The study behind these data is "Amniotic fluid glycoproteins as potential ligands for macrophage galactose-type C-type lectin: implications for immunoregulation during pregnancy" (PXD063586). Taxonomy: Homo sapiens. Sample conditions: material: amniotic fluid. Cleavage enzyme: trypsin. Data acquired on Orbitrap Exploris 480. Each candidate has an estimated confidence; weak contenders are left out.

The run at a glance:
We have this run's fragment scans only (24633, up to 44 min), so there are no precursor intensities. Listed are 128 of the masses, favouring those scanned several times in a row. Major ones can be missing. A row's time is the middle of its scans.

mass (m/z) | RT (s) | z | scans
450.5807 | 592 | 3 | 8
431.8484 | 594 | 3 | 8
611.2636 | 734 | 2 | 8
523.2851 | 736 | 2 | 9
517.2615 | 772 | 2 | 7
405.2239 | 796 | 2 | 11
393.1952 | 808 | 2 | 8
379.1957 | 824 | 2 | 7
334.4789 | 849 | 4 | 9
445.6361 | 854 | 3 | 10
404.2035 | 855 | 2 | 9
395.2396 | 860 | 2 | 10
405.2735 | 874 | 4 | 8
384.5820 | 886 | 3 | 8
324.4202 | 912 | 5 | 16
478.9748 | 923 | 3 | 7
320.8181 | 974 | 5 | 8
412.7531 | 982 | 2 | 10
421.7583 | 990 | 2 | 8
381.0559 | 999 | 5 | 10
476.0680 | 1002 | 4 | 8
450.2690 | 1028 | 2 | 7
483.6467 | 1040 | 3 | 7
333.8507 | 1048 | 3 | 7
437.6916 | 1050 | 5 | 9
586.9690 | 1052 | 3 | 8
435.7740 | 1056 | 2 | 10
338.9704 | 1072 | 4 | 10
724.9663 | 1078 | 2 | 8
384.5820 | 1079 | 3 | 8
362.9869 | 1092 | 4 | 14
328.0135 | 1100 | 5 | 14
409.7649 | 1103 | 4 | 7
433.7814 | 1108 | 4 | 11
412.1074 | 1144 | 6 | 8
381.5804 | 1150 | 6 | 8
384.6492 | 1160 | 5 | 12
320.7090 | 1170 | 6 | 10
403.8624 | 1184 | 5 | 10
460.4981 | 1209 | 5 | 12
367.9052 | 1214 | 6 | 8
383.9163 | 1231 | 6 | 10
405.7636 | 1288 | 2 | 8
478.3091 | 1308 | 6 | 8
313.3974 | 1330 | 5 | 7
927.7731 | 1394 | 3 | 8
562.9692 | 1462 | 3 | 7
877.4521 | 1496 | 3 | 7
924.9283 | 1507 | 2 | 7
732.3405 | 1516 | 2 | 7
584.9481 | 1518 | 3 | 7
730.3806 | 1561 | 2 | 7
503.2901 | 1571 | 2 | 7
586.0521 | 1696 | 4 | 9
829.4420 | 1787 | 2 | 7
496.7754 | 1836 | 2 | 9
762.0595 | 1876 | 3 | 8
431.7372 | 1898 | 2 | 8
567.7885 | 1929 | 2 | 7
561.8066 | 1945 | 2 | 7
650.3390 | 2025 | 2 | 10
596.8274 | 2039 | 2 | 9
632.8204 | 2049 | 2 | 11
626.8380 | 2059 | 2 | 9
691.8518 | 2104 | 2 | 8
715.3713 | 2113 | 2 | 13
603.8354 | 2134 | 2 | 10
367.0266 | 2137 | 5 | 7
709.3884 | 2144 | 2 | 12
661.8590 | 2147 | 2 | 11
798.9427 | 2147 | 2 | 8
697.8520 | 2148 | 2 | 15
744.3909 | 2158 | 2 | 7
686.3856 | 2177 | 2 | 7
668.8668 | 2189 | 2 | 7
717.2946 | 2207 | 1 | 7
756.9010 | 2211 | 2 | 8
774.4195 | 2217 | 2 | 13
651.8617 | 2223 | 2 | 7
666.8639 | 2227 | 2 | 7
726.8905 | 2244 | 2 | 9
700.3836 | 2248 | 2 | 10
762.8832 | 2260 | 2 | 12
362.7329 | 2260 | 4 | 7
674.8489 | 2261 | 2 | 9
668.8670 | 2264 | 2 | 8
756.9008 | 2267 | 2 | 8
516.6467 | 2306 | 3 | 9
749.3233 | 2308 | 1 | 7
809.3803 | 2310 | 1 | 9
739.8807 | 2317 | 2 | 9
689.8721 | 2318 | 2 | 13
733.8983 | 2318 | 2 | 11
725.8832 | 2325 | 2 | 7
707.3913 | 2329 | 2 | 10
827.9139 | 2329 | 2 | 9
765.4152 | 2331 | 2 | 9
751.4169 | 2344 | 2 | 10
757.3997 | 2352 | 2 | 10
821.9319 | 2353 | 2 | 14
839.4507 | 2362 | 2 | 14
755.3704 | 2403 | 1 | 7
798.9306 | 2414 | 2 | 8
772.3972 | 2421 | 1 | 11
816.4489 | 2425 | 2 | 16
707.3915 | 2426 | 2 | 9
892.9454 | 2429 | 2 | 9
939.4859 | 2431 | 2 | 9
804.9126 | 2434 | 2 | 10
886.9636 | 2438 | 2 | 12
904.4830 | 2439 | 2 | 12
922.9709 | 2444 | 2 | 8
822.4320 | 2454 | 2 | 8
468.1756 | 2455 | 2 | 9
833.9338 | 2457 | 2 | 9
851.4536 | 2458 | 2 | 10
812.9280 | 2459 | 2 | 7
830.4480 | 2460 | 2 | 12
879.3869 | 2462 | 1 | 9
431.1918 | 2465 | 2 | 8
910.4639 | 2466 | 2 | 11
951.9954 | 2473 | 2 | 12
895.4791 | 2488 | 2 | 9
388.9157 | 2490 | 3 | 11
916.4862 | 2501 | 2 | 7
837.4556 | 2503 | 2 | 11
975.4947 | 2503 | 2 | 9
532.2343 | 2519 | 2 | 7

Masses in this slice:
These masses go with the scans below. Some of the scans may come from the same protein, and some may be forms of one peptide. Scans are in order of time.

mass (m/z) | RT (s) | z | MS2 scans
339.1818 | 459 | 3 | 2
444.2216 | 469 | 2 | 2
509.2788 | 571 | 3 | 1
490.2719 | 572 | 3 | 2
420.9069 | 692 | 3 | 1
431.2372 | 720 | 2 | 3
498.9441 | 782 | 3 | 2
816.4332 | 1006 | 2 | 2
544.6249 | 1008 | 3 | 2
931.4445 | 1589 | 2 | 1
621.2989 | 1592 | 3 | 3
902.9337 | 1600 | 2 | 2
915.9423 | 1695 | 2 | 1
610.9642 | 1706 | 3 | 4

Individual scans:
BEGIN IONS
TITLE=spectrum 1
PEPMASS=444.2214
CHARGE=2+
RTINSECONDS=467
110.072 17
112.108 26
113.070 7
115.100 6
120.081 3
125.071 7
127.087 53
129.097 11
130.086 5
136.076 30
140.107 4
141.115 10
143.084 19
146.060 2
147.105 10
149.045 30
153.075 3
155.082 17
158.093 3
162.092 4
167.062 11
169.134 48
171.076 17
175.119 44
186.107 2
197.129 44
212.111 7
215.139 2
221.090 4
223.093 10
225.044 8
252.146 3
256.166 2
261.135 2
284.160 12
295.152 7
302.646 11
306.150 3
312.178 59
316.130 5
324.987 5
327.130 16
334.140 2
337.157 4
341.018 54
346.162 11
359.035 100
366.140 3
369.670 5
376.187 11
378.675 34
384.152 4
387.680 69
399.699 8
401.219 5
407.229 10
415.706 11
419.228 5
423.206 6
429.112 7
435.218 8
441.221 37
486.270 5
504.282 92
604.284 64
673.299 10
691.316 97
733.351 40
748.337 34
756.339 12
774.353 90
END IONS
Putative peptide: unidentified

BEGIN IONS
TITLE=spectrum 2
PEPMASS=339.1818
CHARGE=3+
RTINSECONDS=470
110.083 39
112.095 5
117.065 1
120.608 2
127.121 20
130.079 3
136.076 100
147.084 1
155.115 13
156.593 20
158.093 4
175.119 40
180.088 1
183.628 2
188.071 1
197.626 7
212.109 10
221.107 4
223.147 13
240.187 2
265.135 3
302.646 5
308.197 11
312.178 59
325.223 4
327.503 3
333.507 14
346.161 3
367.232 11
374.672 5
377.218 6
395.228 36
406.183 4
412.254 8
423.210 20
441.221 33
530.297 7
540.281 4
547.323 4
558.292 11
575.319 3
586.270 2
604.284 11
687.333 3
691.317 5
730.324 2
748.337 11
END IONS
Putative peptide: [+26.0157]-KLGSYEHR (prob. 0.90)
Protein: Inter-alpha-trypsin inhibitor heavy chain H2 (ITIH2, P19823)
Fragment matches:
127.121,a1
136.076,Y immonium
156.593,y2^2+
158.093,y1-NH3
175.119,y1
197.626,b4-H2O^2+
212.109,y3-H2O^2+
302.646,y4^2+
308.197,b3-NH3
312.178,y2
325.223,b3
333.507,parent-NH3^3+
346.161,y5^2+
374.672,y6^2+
395.228,b4-NH3
412.254,b4
423.210,y3-H2O
441.221,y3
547.323,a5
558.292,b5-NH3
575.319,b5
586.270,y4-H2O
604.284,y4
687.333,b6-NH3
691.317,y5
730.324,y6-H2O
748.337,y6

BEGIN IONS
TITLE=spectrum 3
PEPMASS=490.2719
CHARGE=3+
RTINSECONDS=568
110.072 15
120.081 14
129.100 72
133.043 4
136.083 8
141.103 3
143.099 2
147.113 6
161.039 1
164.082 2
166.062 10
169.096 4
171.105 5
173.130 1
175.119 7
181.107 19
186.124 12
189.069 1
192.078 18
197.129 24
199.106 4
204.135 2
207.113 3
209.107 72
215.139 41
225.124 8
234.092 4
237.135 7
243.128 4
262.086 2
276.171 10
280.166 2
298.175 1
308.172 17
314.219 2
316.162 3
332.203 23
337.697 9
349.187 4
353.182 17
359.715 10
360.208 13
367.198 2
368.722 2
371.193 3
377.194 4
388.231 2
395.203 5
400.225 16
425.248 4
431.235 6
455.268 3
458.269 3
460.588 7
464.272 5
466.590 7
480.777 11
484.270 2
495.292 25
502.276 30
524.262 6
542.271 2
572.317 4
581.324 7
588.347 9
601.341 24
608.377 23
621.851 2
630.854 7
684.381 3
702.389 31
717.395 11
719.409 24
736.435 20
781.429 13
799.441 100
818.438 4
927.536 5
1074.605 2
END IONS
Putative peptide: AHVSFKPTVAQQR (prob. 0.99)
Protein: Inter-alpha-trypsin inhibitor heavy chain H2 (ITIH2, P19823)
Fragment matches:
110.072,H immonium
120.081,F immonium
175.119,y1
181.107,a2
199.106,internal PT
237.135,internal HV
243.128,y4-NH3^2+
276.171,internal FK
280.166,internal PTV-H2O
298.175,internal PTV
308.172,b3
377.194,b4-H2O
395.203,b4
400.225,y7^2+
431.235,y3
455.268,y8-H2O^2+
464.272,y8^2+
466.590,y12^3+
484.270,b9^2+
502.276,y4
524.262,b5-H2O
542.271,b5
572.317,y10-H2O^2+
581.324,y10^2+
601.341,y5
621.851,y11-H2O^2+
630.854,y11^2+
684.381,y6-H2O
702.389,y6
781.429,y7-H2O
799.441,y7
927.536,y8
1074.605,y9

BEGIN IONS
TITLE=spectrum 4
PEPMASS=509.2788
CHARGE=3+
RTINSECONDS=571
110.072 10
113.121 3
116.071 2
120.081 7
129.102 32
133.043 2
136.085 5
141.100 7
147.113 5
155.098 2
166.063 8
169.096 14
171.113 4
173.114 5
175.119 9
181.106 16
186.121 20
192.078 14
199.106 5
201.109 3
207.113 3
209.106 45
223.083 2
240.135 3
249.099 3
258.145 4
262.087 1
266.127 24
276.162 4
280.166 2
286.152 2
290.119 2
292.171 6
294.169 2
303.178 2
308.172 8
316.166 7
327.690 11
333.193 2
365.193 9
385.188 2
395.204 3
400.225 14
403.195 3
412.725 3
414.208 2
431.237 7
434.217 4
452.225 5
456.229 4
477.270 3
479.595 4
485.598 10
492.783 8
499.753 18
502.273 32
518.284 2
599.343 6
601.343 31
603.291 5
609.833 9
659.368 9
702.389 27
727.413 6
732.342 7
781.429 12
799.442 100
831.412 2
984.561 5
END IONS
Compared with scan 3, this peptide measures about 57.02 Da heavier. The peaks in common include scan 3's b4, y1, y3, y4, y5, y6, y7 and y7^2+. Shifted by that mass, divided by the ion's charge: that scan's y8 to 984.561, y8^2+ to 492.783, y10^2+ to 609.833, y11^2+ to 659.368, y12^3+ to 485.598.
Putative peptide: AHVSFK[+57.0215]PTVAQQR (prob. 0.90)
Protein: Inter-alpha-trypsin inhibitor heavy chain H2 (ITIH2, P19823)
Fragment matches:
110.072,H immonium
120.081,F immonium
171.113,internal VA
175.119,y1
181.106,a2
209.106,b2
286.152,y2-NH3
303.178,y2
308.172,b3
333.193,internal FK[+57.0215]
395.204,b4
400.225,y7^2+
412.725,b7^2+
414.208,y3-NH3
431.237,y3
485.598,y12^3+
492.783,y8^2+
502.273,y4
601.343,y5
609.833,y10^2+
659.368,y11^2+
702.389,y6
781.429,y7-H2O
799.442,y7
984.561,y8

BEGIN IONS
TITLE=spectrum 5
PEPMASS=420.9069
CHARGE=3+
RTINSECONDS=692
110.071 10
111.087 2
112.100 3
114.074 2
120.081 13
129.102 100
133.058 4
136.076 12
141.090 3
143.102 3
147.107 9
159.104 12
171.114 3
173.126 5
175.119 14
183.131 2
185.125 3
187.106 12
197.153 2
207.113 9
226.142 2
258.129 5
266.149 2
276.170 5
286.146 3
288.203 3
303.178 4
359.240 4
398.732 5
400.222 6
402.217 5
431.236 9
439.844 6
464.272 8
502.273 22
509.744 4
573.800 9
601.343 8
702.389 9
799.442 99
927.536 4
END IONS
Against scan 3, this peptide measures about 208.10 Da lighter. Recurring here: scan 3's y3, y4, y5, y6, y7, y7^2+, y8 and y8^2+. Moved by the same mass: scan 3's b4 to 187.106 (b2 here).
Putative peptide: VSFKPTVAQQR (prob. 0.99)
Protein: Inter-alpha-trypsin inhibitor heavy chain H2 (ITIH2, P19823)
Fragment matches:
120.081,F immonium
171.114,internal VA
175.119,y1
187.106,b2
276.170,internal FK
303.178,y2
400.222,y7^2+
431.236,y3
464.272,y8^2+
502.273,y4
601.343,y5
702.389,y6
799.442,y7
927.536,y8

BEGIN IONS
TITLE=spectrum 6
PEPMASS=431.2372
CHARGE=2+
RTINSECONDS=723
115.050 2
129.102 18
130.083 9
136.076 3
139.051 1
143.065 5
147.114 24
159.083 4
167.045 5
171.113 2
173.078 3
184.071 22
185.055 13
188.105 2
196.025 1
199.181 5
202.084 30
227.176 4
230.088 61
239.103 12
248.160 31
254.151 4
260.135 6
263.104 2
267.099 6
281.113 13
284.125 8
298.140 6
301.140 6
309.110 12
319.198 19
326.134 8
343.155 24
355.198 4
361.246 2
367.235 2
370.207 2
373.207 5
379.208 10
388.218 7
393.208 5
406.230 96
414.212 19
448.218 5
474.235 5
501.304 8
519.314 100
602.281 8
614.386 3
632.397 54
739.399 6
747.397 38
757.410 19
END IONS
Putative peptide: NDLISATK (prob. 0.99)
Protein: Inter-alpha-trypsin inhibitor heavy chain H2 (ITIH2, P19823) (or a close relative)
Fragment matches:
129.102,y1-H2O
147.114,y1
199.181,internal LI-CO
202.084,a2
227.176,internal LI
248.160,y2
319.198,y3
326.134,b3-NH3
373.207,internal ISAT
388.218,y4-H2O
406.230,y4
501.304,y5-H2O
519.314,y5
614.386,y6-H2O
632.397,y6

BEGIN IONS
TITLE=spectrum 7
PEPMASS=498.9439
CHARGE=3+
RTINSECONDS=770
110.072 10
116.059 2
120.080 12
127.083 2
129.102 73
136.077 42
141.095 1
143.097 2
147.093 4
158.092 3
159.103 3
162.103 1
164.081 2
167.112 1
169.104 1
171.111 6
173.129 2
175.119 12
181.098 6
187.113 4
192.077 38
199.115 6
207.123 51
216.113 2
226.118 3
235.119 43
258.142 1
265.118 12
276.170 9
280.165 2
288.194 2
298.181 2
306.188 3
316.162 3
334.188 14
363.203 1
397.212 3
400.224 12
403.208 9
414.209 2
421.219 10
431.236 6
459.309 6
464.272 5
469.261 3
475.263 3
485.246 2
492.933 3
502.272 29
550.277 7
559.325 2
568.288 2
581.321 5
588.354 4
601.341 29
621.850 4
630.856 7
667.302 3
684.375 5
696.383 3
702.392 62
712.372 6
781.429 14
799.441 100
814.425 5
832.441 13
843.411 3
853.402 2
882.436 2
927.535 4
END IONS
Against scan 3, the neutral mass is about 26.02 Da heavier. Shared peaks include scan 3's y5, y6, y7, y7^2+, y8, y8^2+, y10^2+ and y11^2+. Shifted by that mass: scan 3's b3 to 334.188, b4 to 421.219, b5 to 568.288.
Putative peptide: [+26.0157]-AHVSFKPTVAQQR (prob. 0.90)
Protein: Inter-alpha-trypsin inhibitor heavy chain H2 (ITIH2, P19823)
Fragment matches:
110.072,H immonium
120.080,F immonium
158.092,y1-NH3
175.119,y1
207.123,a2
235.119,b2
276.170,internal FK
334.188,b3
363.203,internal SFK
400.224,y7^2+
403.208,b4-H2O
414.209,y3-NH3
421.219,b4
431.236,y3
464.272,y8^2+
485.246,y4-NH3
502.272,y4
550.277,b5-H2O
568.288,b5
581.321,y10^2+
601.341,y5
621.850,y11-H2O^2+
630.856,y11^2+
684.375,y6-H2O
696.383,b6
702.392,y6
781.429,y7-H2O
799.441,y7
927.535,y8

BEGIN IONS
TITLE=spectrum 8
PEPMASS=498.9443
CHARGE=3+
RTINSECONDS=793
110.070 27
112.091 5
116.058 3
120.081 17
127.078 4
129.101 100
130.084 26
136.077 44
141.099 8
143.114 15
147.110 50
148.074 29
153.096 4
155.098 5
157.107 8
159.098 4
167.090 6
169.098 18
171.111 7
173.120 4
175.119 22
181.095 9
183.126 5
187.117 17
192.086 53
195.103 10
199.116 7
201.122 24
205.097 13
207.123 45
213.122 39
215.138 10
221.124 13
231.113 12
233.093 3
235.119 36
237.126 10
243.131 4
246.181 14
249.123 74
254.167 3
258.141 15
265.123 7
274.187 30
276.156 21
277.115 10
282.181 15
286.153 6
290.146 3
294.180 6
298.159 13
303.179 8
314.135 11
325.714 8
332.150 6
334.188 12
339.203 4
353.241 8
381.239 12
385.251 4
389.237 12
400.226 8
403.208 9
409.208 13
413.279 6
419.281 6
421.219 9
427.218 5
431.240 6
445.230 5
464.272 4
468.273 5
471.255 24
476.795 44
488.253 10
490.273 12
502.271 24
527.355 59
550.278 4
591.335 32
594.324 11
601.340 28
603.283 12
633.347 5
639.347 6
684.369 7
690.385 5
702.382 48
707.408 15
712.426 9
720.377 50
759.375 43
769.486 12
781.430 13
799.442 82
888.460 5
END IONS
The same precursor as scan 7 and at about the same time. The peaks in common include scan 7's y1, y3, y4, y5, y6, y7, y7^2+ and y8^2+.
Putative peptide: [+26.0157]-AHVSFKPTVAQQR (prob. 0.85) / anything else (prob. 0.15)
Protein: Inter-alpha-trypsin inhibitor heavy chain H2 (ITIH2, P19823)
Fragment matches:
110.070,H immonium
120.081,F immonium
157.107,y1-H2O
175.119,y1
207.123,a2
235.119,b2
243.131,y4-NH3^2+
286.153,y2-NH3
303.179,y2
334.188,b3
400.226,y7^2+
403.208,b4-H2O
421.219,b4
431.240,y3
464.272,y8^2+
502.271,y4
550.278,b5-H2O
601.340,y5
684.369,y6-H2O
690.385,y12-H2O^2+
702.382,y6
781.430,y7-H2O
799.442,y7

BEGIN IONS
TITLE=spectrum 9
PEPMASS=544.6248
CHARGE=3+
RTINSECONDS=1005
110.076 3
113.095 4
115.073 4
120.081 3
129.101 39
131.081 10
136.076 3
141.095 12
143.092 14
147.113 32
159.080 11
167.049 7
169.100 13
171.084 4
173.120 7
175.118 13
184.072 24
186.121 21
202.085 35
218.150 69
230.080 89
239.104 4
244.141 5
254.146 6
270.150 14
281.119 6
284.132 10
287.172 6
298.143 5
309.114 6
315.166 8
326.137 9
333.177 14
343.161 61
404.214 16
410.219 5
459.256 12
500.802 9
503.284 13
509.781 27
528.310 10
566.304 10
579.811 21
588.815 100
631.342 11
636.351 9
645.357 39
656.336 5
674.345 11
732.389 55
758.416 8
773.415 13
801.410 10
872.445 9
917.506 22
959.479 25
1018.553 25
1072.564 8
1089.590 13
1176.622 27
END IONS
Compared with scan 6, the neutral mass is about 770.39 Da heavier. Recurring here: scan 6's y1. Moved by the same mass: that scan's y2 to 1018.553 (y9 here), y3 to 1089.590 (y10 here), y4 to 1176.622 (y11 here).
Putative peptide: NDLISATK[+57.0215]TQVADAK (prob. 0.90)
Protein: Inter-alpha-trypsin inhibitor heavy chain H2 (ITIH2, P19823)
Fragment matches:
129.101,y1-H2O
147.113,y1
202.085,a2
218.150,y2
230.080,b2
287.172,internal TK[+57.0215]
315.166,a3
326.137,b3-NH3
333.177,y3
343.161,b3
404.214,y4
459.256,y8^2+
503.284,y5
509.781,y9^2+
579.811,y11-H2O^2+
588.815,y11^2+
631.342,y6
636.351,y12-H2O^2+
645.357,y12^2+
732.389,y7
917.506,y8
1018.553,y9
1072.564,y10-NH3
1089.590,y10
1176.622,y11

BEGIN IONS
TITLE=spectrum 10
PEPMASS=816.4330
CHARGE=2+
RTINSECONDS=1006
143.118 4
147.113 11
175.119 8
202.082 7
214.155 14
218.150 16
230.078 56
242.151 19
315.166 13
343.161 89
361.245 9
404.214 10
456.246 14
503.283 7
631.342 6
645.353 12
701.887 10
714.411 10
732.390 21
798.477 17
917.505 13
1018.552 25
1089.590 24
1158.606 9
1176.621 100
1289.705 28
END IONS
Same neutral mass as scan 9, in a different charge state and at about the same time. Recurring here: that scan's y5, y6, y7, y8, y9, y10, y11 and y12^2+.
Putative peptide: NDLISATK[+57.0215]TQVADAK (prob. 0.90)
Protein: Inter-alpha-trypsin inhibitor heavy chain H2 (ITIH2, P19823)
Fragment matches:
147.113,y1
202.082,a2
218.150,y2
230.078,b2
315.166,a3
343.161,b3
404.214,y4
456.246,b4
503.283,y5
631.342,y6
645.353,y12^2+
732.390,y7
917.505,y8
1018.552,y9
1089.590,y10
1158.606,y11-H2O
1176.621,y11
1289.705,y12

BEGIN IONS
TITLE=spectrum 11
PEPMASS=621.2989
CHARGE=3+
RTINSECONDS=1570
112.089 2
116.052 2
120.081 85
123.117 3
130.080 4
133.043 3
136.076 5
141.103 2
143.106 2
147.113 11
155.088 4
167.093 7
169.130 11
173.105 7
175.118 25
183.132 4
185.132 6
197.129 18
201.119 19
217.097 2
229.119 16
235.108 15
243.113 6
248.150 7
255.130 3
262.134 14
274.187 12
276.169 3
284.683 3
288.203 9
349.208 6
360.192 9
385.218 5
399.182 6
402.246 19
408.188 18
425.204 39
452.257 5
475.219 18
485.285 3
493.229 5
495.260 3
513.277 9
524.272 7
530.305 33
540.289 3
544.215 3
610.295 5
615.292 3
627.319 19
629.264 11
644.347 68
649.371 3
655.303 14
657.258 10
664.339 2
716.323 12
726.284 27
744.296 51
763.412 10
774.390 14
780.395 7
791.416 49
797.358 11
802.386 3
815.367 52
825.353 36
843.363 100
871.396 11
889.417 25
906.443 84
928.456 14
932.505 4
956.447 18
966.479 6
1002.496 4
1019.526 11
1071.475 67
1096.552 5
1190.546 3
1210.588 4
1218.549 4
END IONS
Putative peptide: [+57.0215]-AEDHFSVIDFNQNIR (prob. 0.35) / AEDH[+57.0215]FSVIDFNQNIR (prob. 0.25) / AE[+57.0215]DHFSVIDFNQNIR (prob. 0.05) / AED[+57.0215]HFSVIDFNQNIR (prob. 0.05) / anything else (prob. 0.30)
Protein: Inter-alpha-trypsin inhibitor heavy chain H2 (ITIH2, P19823), if the peptide is right
Fragment matches (top candidate):
120.081,F immonium
175.118,y1
217.097,internal FS-H2O
229.119,internal ID
235.108,internal FS
288.203,y2
385.218,y3-NH3
402.246,y3
513.277,y4-NH3
530.305,y4
615.292,parent-H2O^3+
627.319,y5-NH3
629.264,a5
644.347,y5
657.258,b5
726.284,b6-H2O
744.296,b6
774.390,y6-NH3
791.416,y6
815.367,a7
825.353,b7-H2O
843.363,b7
889.417,y7-NH3
906.443,y7
928.456,a8
956.447,b8
1002.496,y8-NH3
1019.526,y8
1071.475,b9
1190.546,a10
1218.549,b10

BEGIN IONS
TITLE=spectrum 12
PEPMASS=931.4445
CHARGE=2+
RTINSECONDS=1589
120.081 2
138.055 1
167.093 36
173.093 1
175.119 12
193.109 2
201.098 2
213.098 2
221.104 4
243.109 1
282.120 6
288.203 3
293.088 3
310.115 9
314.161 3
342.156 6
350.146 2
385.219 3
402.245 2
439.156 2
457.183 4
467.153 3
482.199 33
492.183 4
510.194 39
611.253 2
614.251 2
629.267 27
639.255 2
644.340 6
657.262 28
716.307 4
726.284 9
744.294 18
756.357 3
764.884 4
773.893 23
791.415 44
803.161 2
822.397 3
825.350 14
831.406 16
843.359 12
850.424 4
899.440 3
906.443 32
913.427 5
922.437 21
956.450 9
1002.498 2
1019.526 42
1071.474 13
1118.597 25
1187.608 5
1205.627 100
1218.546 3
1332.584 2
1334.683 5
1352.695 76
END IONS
Putative peptide: unidentified

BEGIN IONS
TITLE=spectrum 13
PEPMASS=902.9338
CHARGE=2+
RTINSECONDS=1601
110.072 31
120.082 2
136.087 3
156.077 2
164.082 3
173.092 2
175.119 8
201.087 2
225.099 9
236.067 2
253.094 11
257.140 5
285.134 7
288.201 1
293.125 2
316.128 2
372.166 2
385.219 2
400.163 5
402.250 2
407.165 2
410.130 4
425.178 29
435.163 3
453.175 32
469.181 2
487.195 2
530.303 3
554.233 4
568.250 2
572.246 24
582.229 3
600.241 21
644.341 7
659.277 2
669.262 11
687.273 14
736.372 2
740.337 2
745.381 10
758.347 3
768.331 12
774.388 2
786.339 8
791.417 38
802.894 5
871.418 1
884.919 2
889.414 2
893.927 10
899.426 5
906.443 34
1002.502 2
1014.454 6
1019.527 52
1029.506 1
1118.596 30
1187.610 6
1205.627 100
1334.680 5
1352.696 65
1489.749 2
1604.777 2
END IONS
Putative peptide: AEDHFSVIDFNQNIR (prob. 0.99)
Protein: Inter-alpha-trypsin inhibitor heavy chain H2 (ITIH2, P19823)
Fragment matches:
110.072,H immonium
120.082,F immonium
173.092,a2
175.119,y1
201.087,b2
225.099,internal DH-CO
253.094,internal DH
257.140,internal HF-CO
285.134,internal HF
288.201,y2
372.166,internal HFS
385.219,y3-NH3
400.163,internal DHF
402.250,y3
425.178,a4
435.163,b4-H2O
453.175,b4
487.195,internal DHFS
530.303,y4
572.246,a5
582.229,b5-H2O
600.241,b5
644.341,y5
659.277,a6
669.262,b6-H2O
687.273,b6
736.372,y12-H2O^2+
745.381,y12^2+
758.347,a7
768.331,b7-H2O
774.388,y6-NH3
786.339,b7
791.417,y6
802.894,y13^2+
889.414,y7-NH3
893.927,parent-H2O^2+
899.426,b8
906.443,y7
1002.502,y8-NH3
1014.454,b9
1019.527,y8
1118.596,y9
1187.610,y10-H2O
1205.627,y10
1334.680,y11-H2O
1352.696,y11
1489.749,y12
1604.777,y13

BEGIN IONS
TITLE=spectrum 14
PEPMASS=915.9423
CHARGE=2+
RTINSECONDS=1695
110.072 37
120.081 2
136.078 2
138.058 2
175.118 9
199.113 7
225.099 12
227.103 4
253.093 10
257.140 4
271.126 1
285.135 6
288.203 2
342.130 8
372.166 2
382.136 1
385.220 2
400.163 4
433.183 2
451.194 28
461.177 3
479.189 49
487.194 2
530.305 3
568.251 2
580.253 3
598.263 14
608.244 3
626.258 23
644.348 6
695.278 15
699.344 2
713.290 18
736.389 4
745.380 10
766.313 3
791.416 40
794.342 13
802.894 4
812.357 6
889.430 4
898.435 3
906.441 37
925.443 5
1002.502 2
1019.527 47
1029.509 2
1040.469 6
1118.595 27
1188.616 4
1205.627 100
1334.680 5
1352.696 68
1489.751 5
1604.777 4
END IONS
Against scan 13, this peptide measures about 26.02 Da heavier. Shared peaks include that scan's y8, y9, y10, y11, y12, y12^2+, y13 and y13^2+. Shifted by that mass: that scan's b2 to 227.103, b4 to 479.189, b5 to 626.258, b6 to 713.290, b7 to 812.357.
Putative peptide: [+26.0157]-AEDHFSVIDFNQNIR (prob. 0.90)
Protein: Inter-alpha-trypsin inhibitor heavy chain H2 (ITIH2, P19823)
Fragment matches:
110.072,H immonium
120.081,F immonium
175.118,y1
225.099,internal DH-CO
227.103,b2
253.093,internal DH
257.140,internal HF-CO
285.135,internal HF
288.203,y2
342.130,b3
372.166,internal HFS
382.136,internal EDH
385.220,y3-NH3
400.163,internal DHF
451.194,a4
461.177,b4-H2O
479.189,b4
487.194,internal DHFS
530.305,y4
598.263,a5
608.244,b5-H2O
626.258,b5
644.348,y5
695.278,b6-H2O
713.290,b6
745.380,y12^2+
791.416,y6
794.342,b7-H2O
802.894,y13^2+
812.357,b7
906.441,y7
925.443,b8
1002.502,y8-NH3
1019.527,y8
1040.469,b9
1118.595,y9
1205.627,y10
1334.680,y11-H2O
1352.696,y11
1489.751,y12
1604.777,y13

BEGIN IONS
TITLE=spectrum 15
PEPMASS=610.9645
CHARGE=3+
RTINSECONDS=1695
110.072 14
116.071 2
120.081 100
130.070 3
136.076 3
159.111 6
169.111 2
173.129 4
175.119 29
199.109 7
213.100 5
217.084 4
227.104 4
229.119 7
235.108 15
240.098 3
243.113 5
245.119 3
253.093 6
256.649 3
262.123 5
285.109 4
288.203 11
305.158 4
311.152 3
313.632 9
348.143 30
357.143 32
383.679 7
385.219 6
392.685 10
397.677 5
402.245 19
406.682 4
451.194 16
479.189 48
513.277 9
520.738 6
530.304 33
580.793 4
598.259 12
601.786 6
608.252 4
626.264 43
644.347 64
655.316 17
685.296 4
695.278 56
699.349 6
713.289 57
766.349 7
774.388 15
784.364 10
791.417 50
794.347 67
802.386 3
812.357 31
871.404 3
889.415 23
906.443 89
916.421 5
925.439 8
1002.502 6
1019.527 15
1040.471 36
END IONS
Same neutral mass as scan 14, in a different charge state and at about the same time. Recurring here: that scan's b9, y1, y2, y4, y5, y6, y7 and y8.
Putative peptide: [+26.0157]-AEDHFSVIDFNQNIR (prob. 0.90)
Protein: Inter-alpha-trypsin inhibitor heavy chain H2 (ITIH2, P19823)
Fragment matches:
110.072,H immonium
120.081,F immonium
175.119,y1
199.109,a2
227.104,b2
229.119,internal ID
235.108,internal FS
240.098,b4^2+
253.093,internal DH
288.203,y2
313.632,b5^2+
348.143,b6-H2O^2+
385.219,y3-NH3
397.677,b7-H2O^2+
402.245,y3
406.682,b7^2+
451.194,a4
479.189,b4
513.277,y4-NH3
520.738,b9^2+
530.304,y4
608.252,b5-H2O
644.347,y5
685.296,a6
695.278,b6-H2O
713.289,b6
774.388,y6-NH3
784.364,a7
791.417,y6
794.347,b7-H2O
812.357,b7
889.415,y7-NH3
906.443,y7
925.439,b8
1002.502,y8-NH3
1019.527,y8
1040.471,b9

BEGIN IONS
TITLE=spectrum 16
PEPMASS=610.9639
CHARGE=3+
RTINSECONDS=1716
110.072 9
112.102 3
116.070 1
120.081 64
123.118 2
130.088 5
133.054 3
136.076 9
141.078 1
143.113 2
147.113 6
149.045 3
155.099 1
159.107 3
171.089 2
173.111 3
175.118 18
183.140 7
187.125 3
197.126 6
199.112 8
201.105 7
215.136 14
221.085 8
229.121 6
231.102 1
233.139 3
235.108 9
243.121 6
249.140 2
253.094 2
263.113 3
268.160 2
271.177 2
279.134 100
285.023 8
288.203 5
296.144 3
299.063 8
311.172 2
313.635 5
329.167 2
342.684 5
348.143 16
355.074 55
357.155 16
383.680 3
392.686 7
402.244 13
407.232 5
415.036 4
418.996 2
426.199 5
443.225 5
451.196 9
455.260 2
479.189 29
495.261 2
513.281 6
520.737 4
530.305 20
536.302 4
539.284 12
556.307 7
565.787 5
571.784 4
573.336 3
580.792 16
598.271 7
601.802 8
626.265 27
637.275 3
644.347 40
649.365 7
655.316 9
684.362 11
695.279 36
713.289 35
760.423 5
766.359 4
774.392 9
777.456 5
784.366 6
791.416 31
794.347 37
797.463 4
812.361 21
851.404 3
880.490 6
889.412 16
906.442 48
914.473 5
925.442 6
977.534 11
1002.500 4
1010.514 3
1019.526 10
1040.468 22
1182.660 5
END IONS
Same neutral mass as scan 14, in a different charge state and at about the same time. Recurring here: that scan's b9, y1, y2, y4, y5, y6, y7 and y8.
Putative peptide: [+26.0157]-AEDHFSVIDFNQNIR (prob. 0.90)
Protein: Inter-alpha-trypsin inhibitor heavy chain H2 (ITIH2, P19823)
Fragment matches:
110.072,H immonium
120.081,F immonium
175.118,y1
235.108,internal FS
253.094,internal DH
271.177,y2-NH3
288.203,y2
313.635,b5^2+
348.143,b6-H2O^2+
402.244,y3
451.196,a4
479.189,b4
513.281,y4-NH3
520.737,b9^2+
530.305,y4
644.347,y5
695.279,b6-H2O
713.289,b6
774.392,y6-NH3
784.366,a7
791.416,y6
794.347,b7-H2O
812.361,b7
889.412,y7-NH3
906.442,y7
925.442,b8
1002.500,y8-NH3
1019.526,y8
1040.468,b9

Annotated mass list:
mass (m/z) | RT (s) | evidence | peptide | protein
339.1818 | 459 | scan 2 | [+26.0157]-KLGSYEHR | ITIH2
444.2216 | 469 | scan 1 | unlabelled | -
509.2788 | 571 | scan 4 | AHVSFK[+57.0215]PTVAQQR | ITIH2
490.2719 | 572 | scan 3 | AHVSFKPTVAQQR | ITIH2
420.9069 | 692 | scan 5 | VSFKPTVAQQR | ITIH2
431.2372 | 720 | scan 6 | NDLISATK | ITIH2 (or a close relative)
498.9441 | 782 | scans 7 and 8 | [+26.0157]-AHVSFKPTVAQQR | ITIH2
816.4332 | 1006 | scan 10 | NDLISATK[+57.0215]TQVADAK | ITIH2
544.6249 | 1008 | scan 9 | NDLISATK[+57.0215]TQVADAK | ITIH2
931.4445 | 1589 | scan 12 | unlabelled | -
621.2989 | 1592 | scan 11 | [+57.0215]-AEDHFSVIDFNQNIR (only a guess) | ITIH2, if the peptide is right
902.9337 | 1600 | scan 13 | AEDHFSVIDFNQNIR | ITIH2
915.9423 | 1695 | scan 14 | [+26.0157]-AEDHFSVIDFNQNIR | ITIH2
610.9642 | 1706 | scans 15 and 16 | [+26.0157]-AEDHFSVIDFNQNIR | ITIH2

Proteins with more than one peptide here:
- Scans 2, 3, 4, 5, 6, 7, 8, 9, 10, 13, 14, 15 and 16: 6 peptides of Inter-alpha-trypsin inhibitor heavy chain H2 (ITIH2, P19823). These scans cover residues 190-197, 247-259, 342-356 and 360-374 of its 946 residues. 1 of the peptides could also come from a close relative. Scan 11 may belong here too.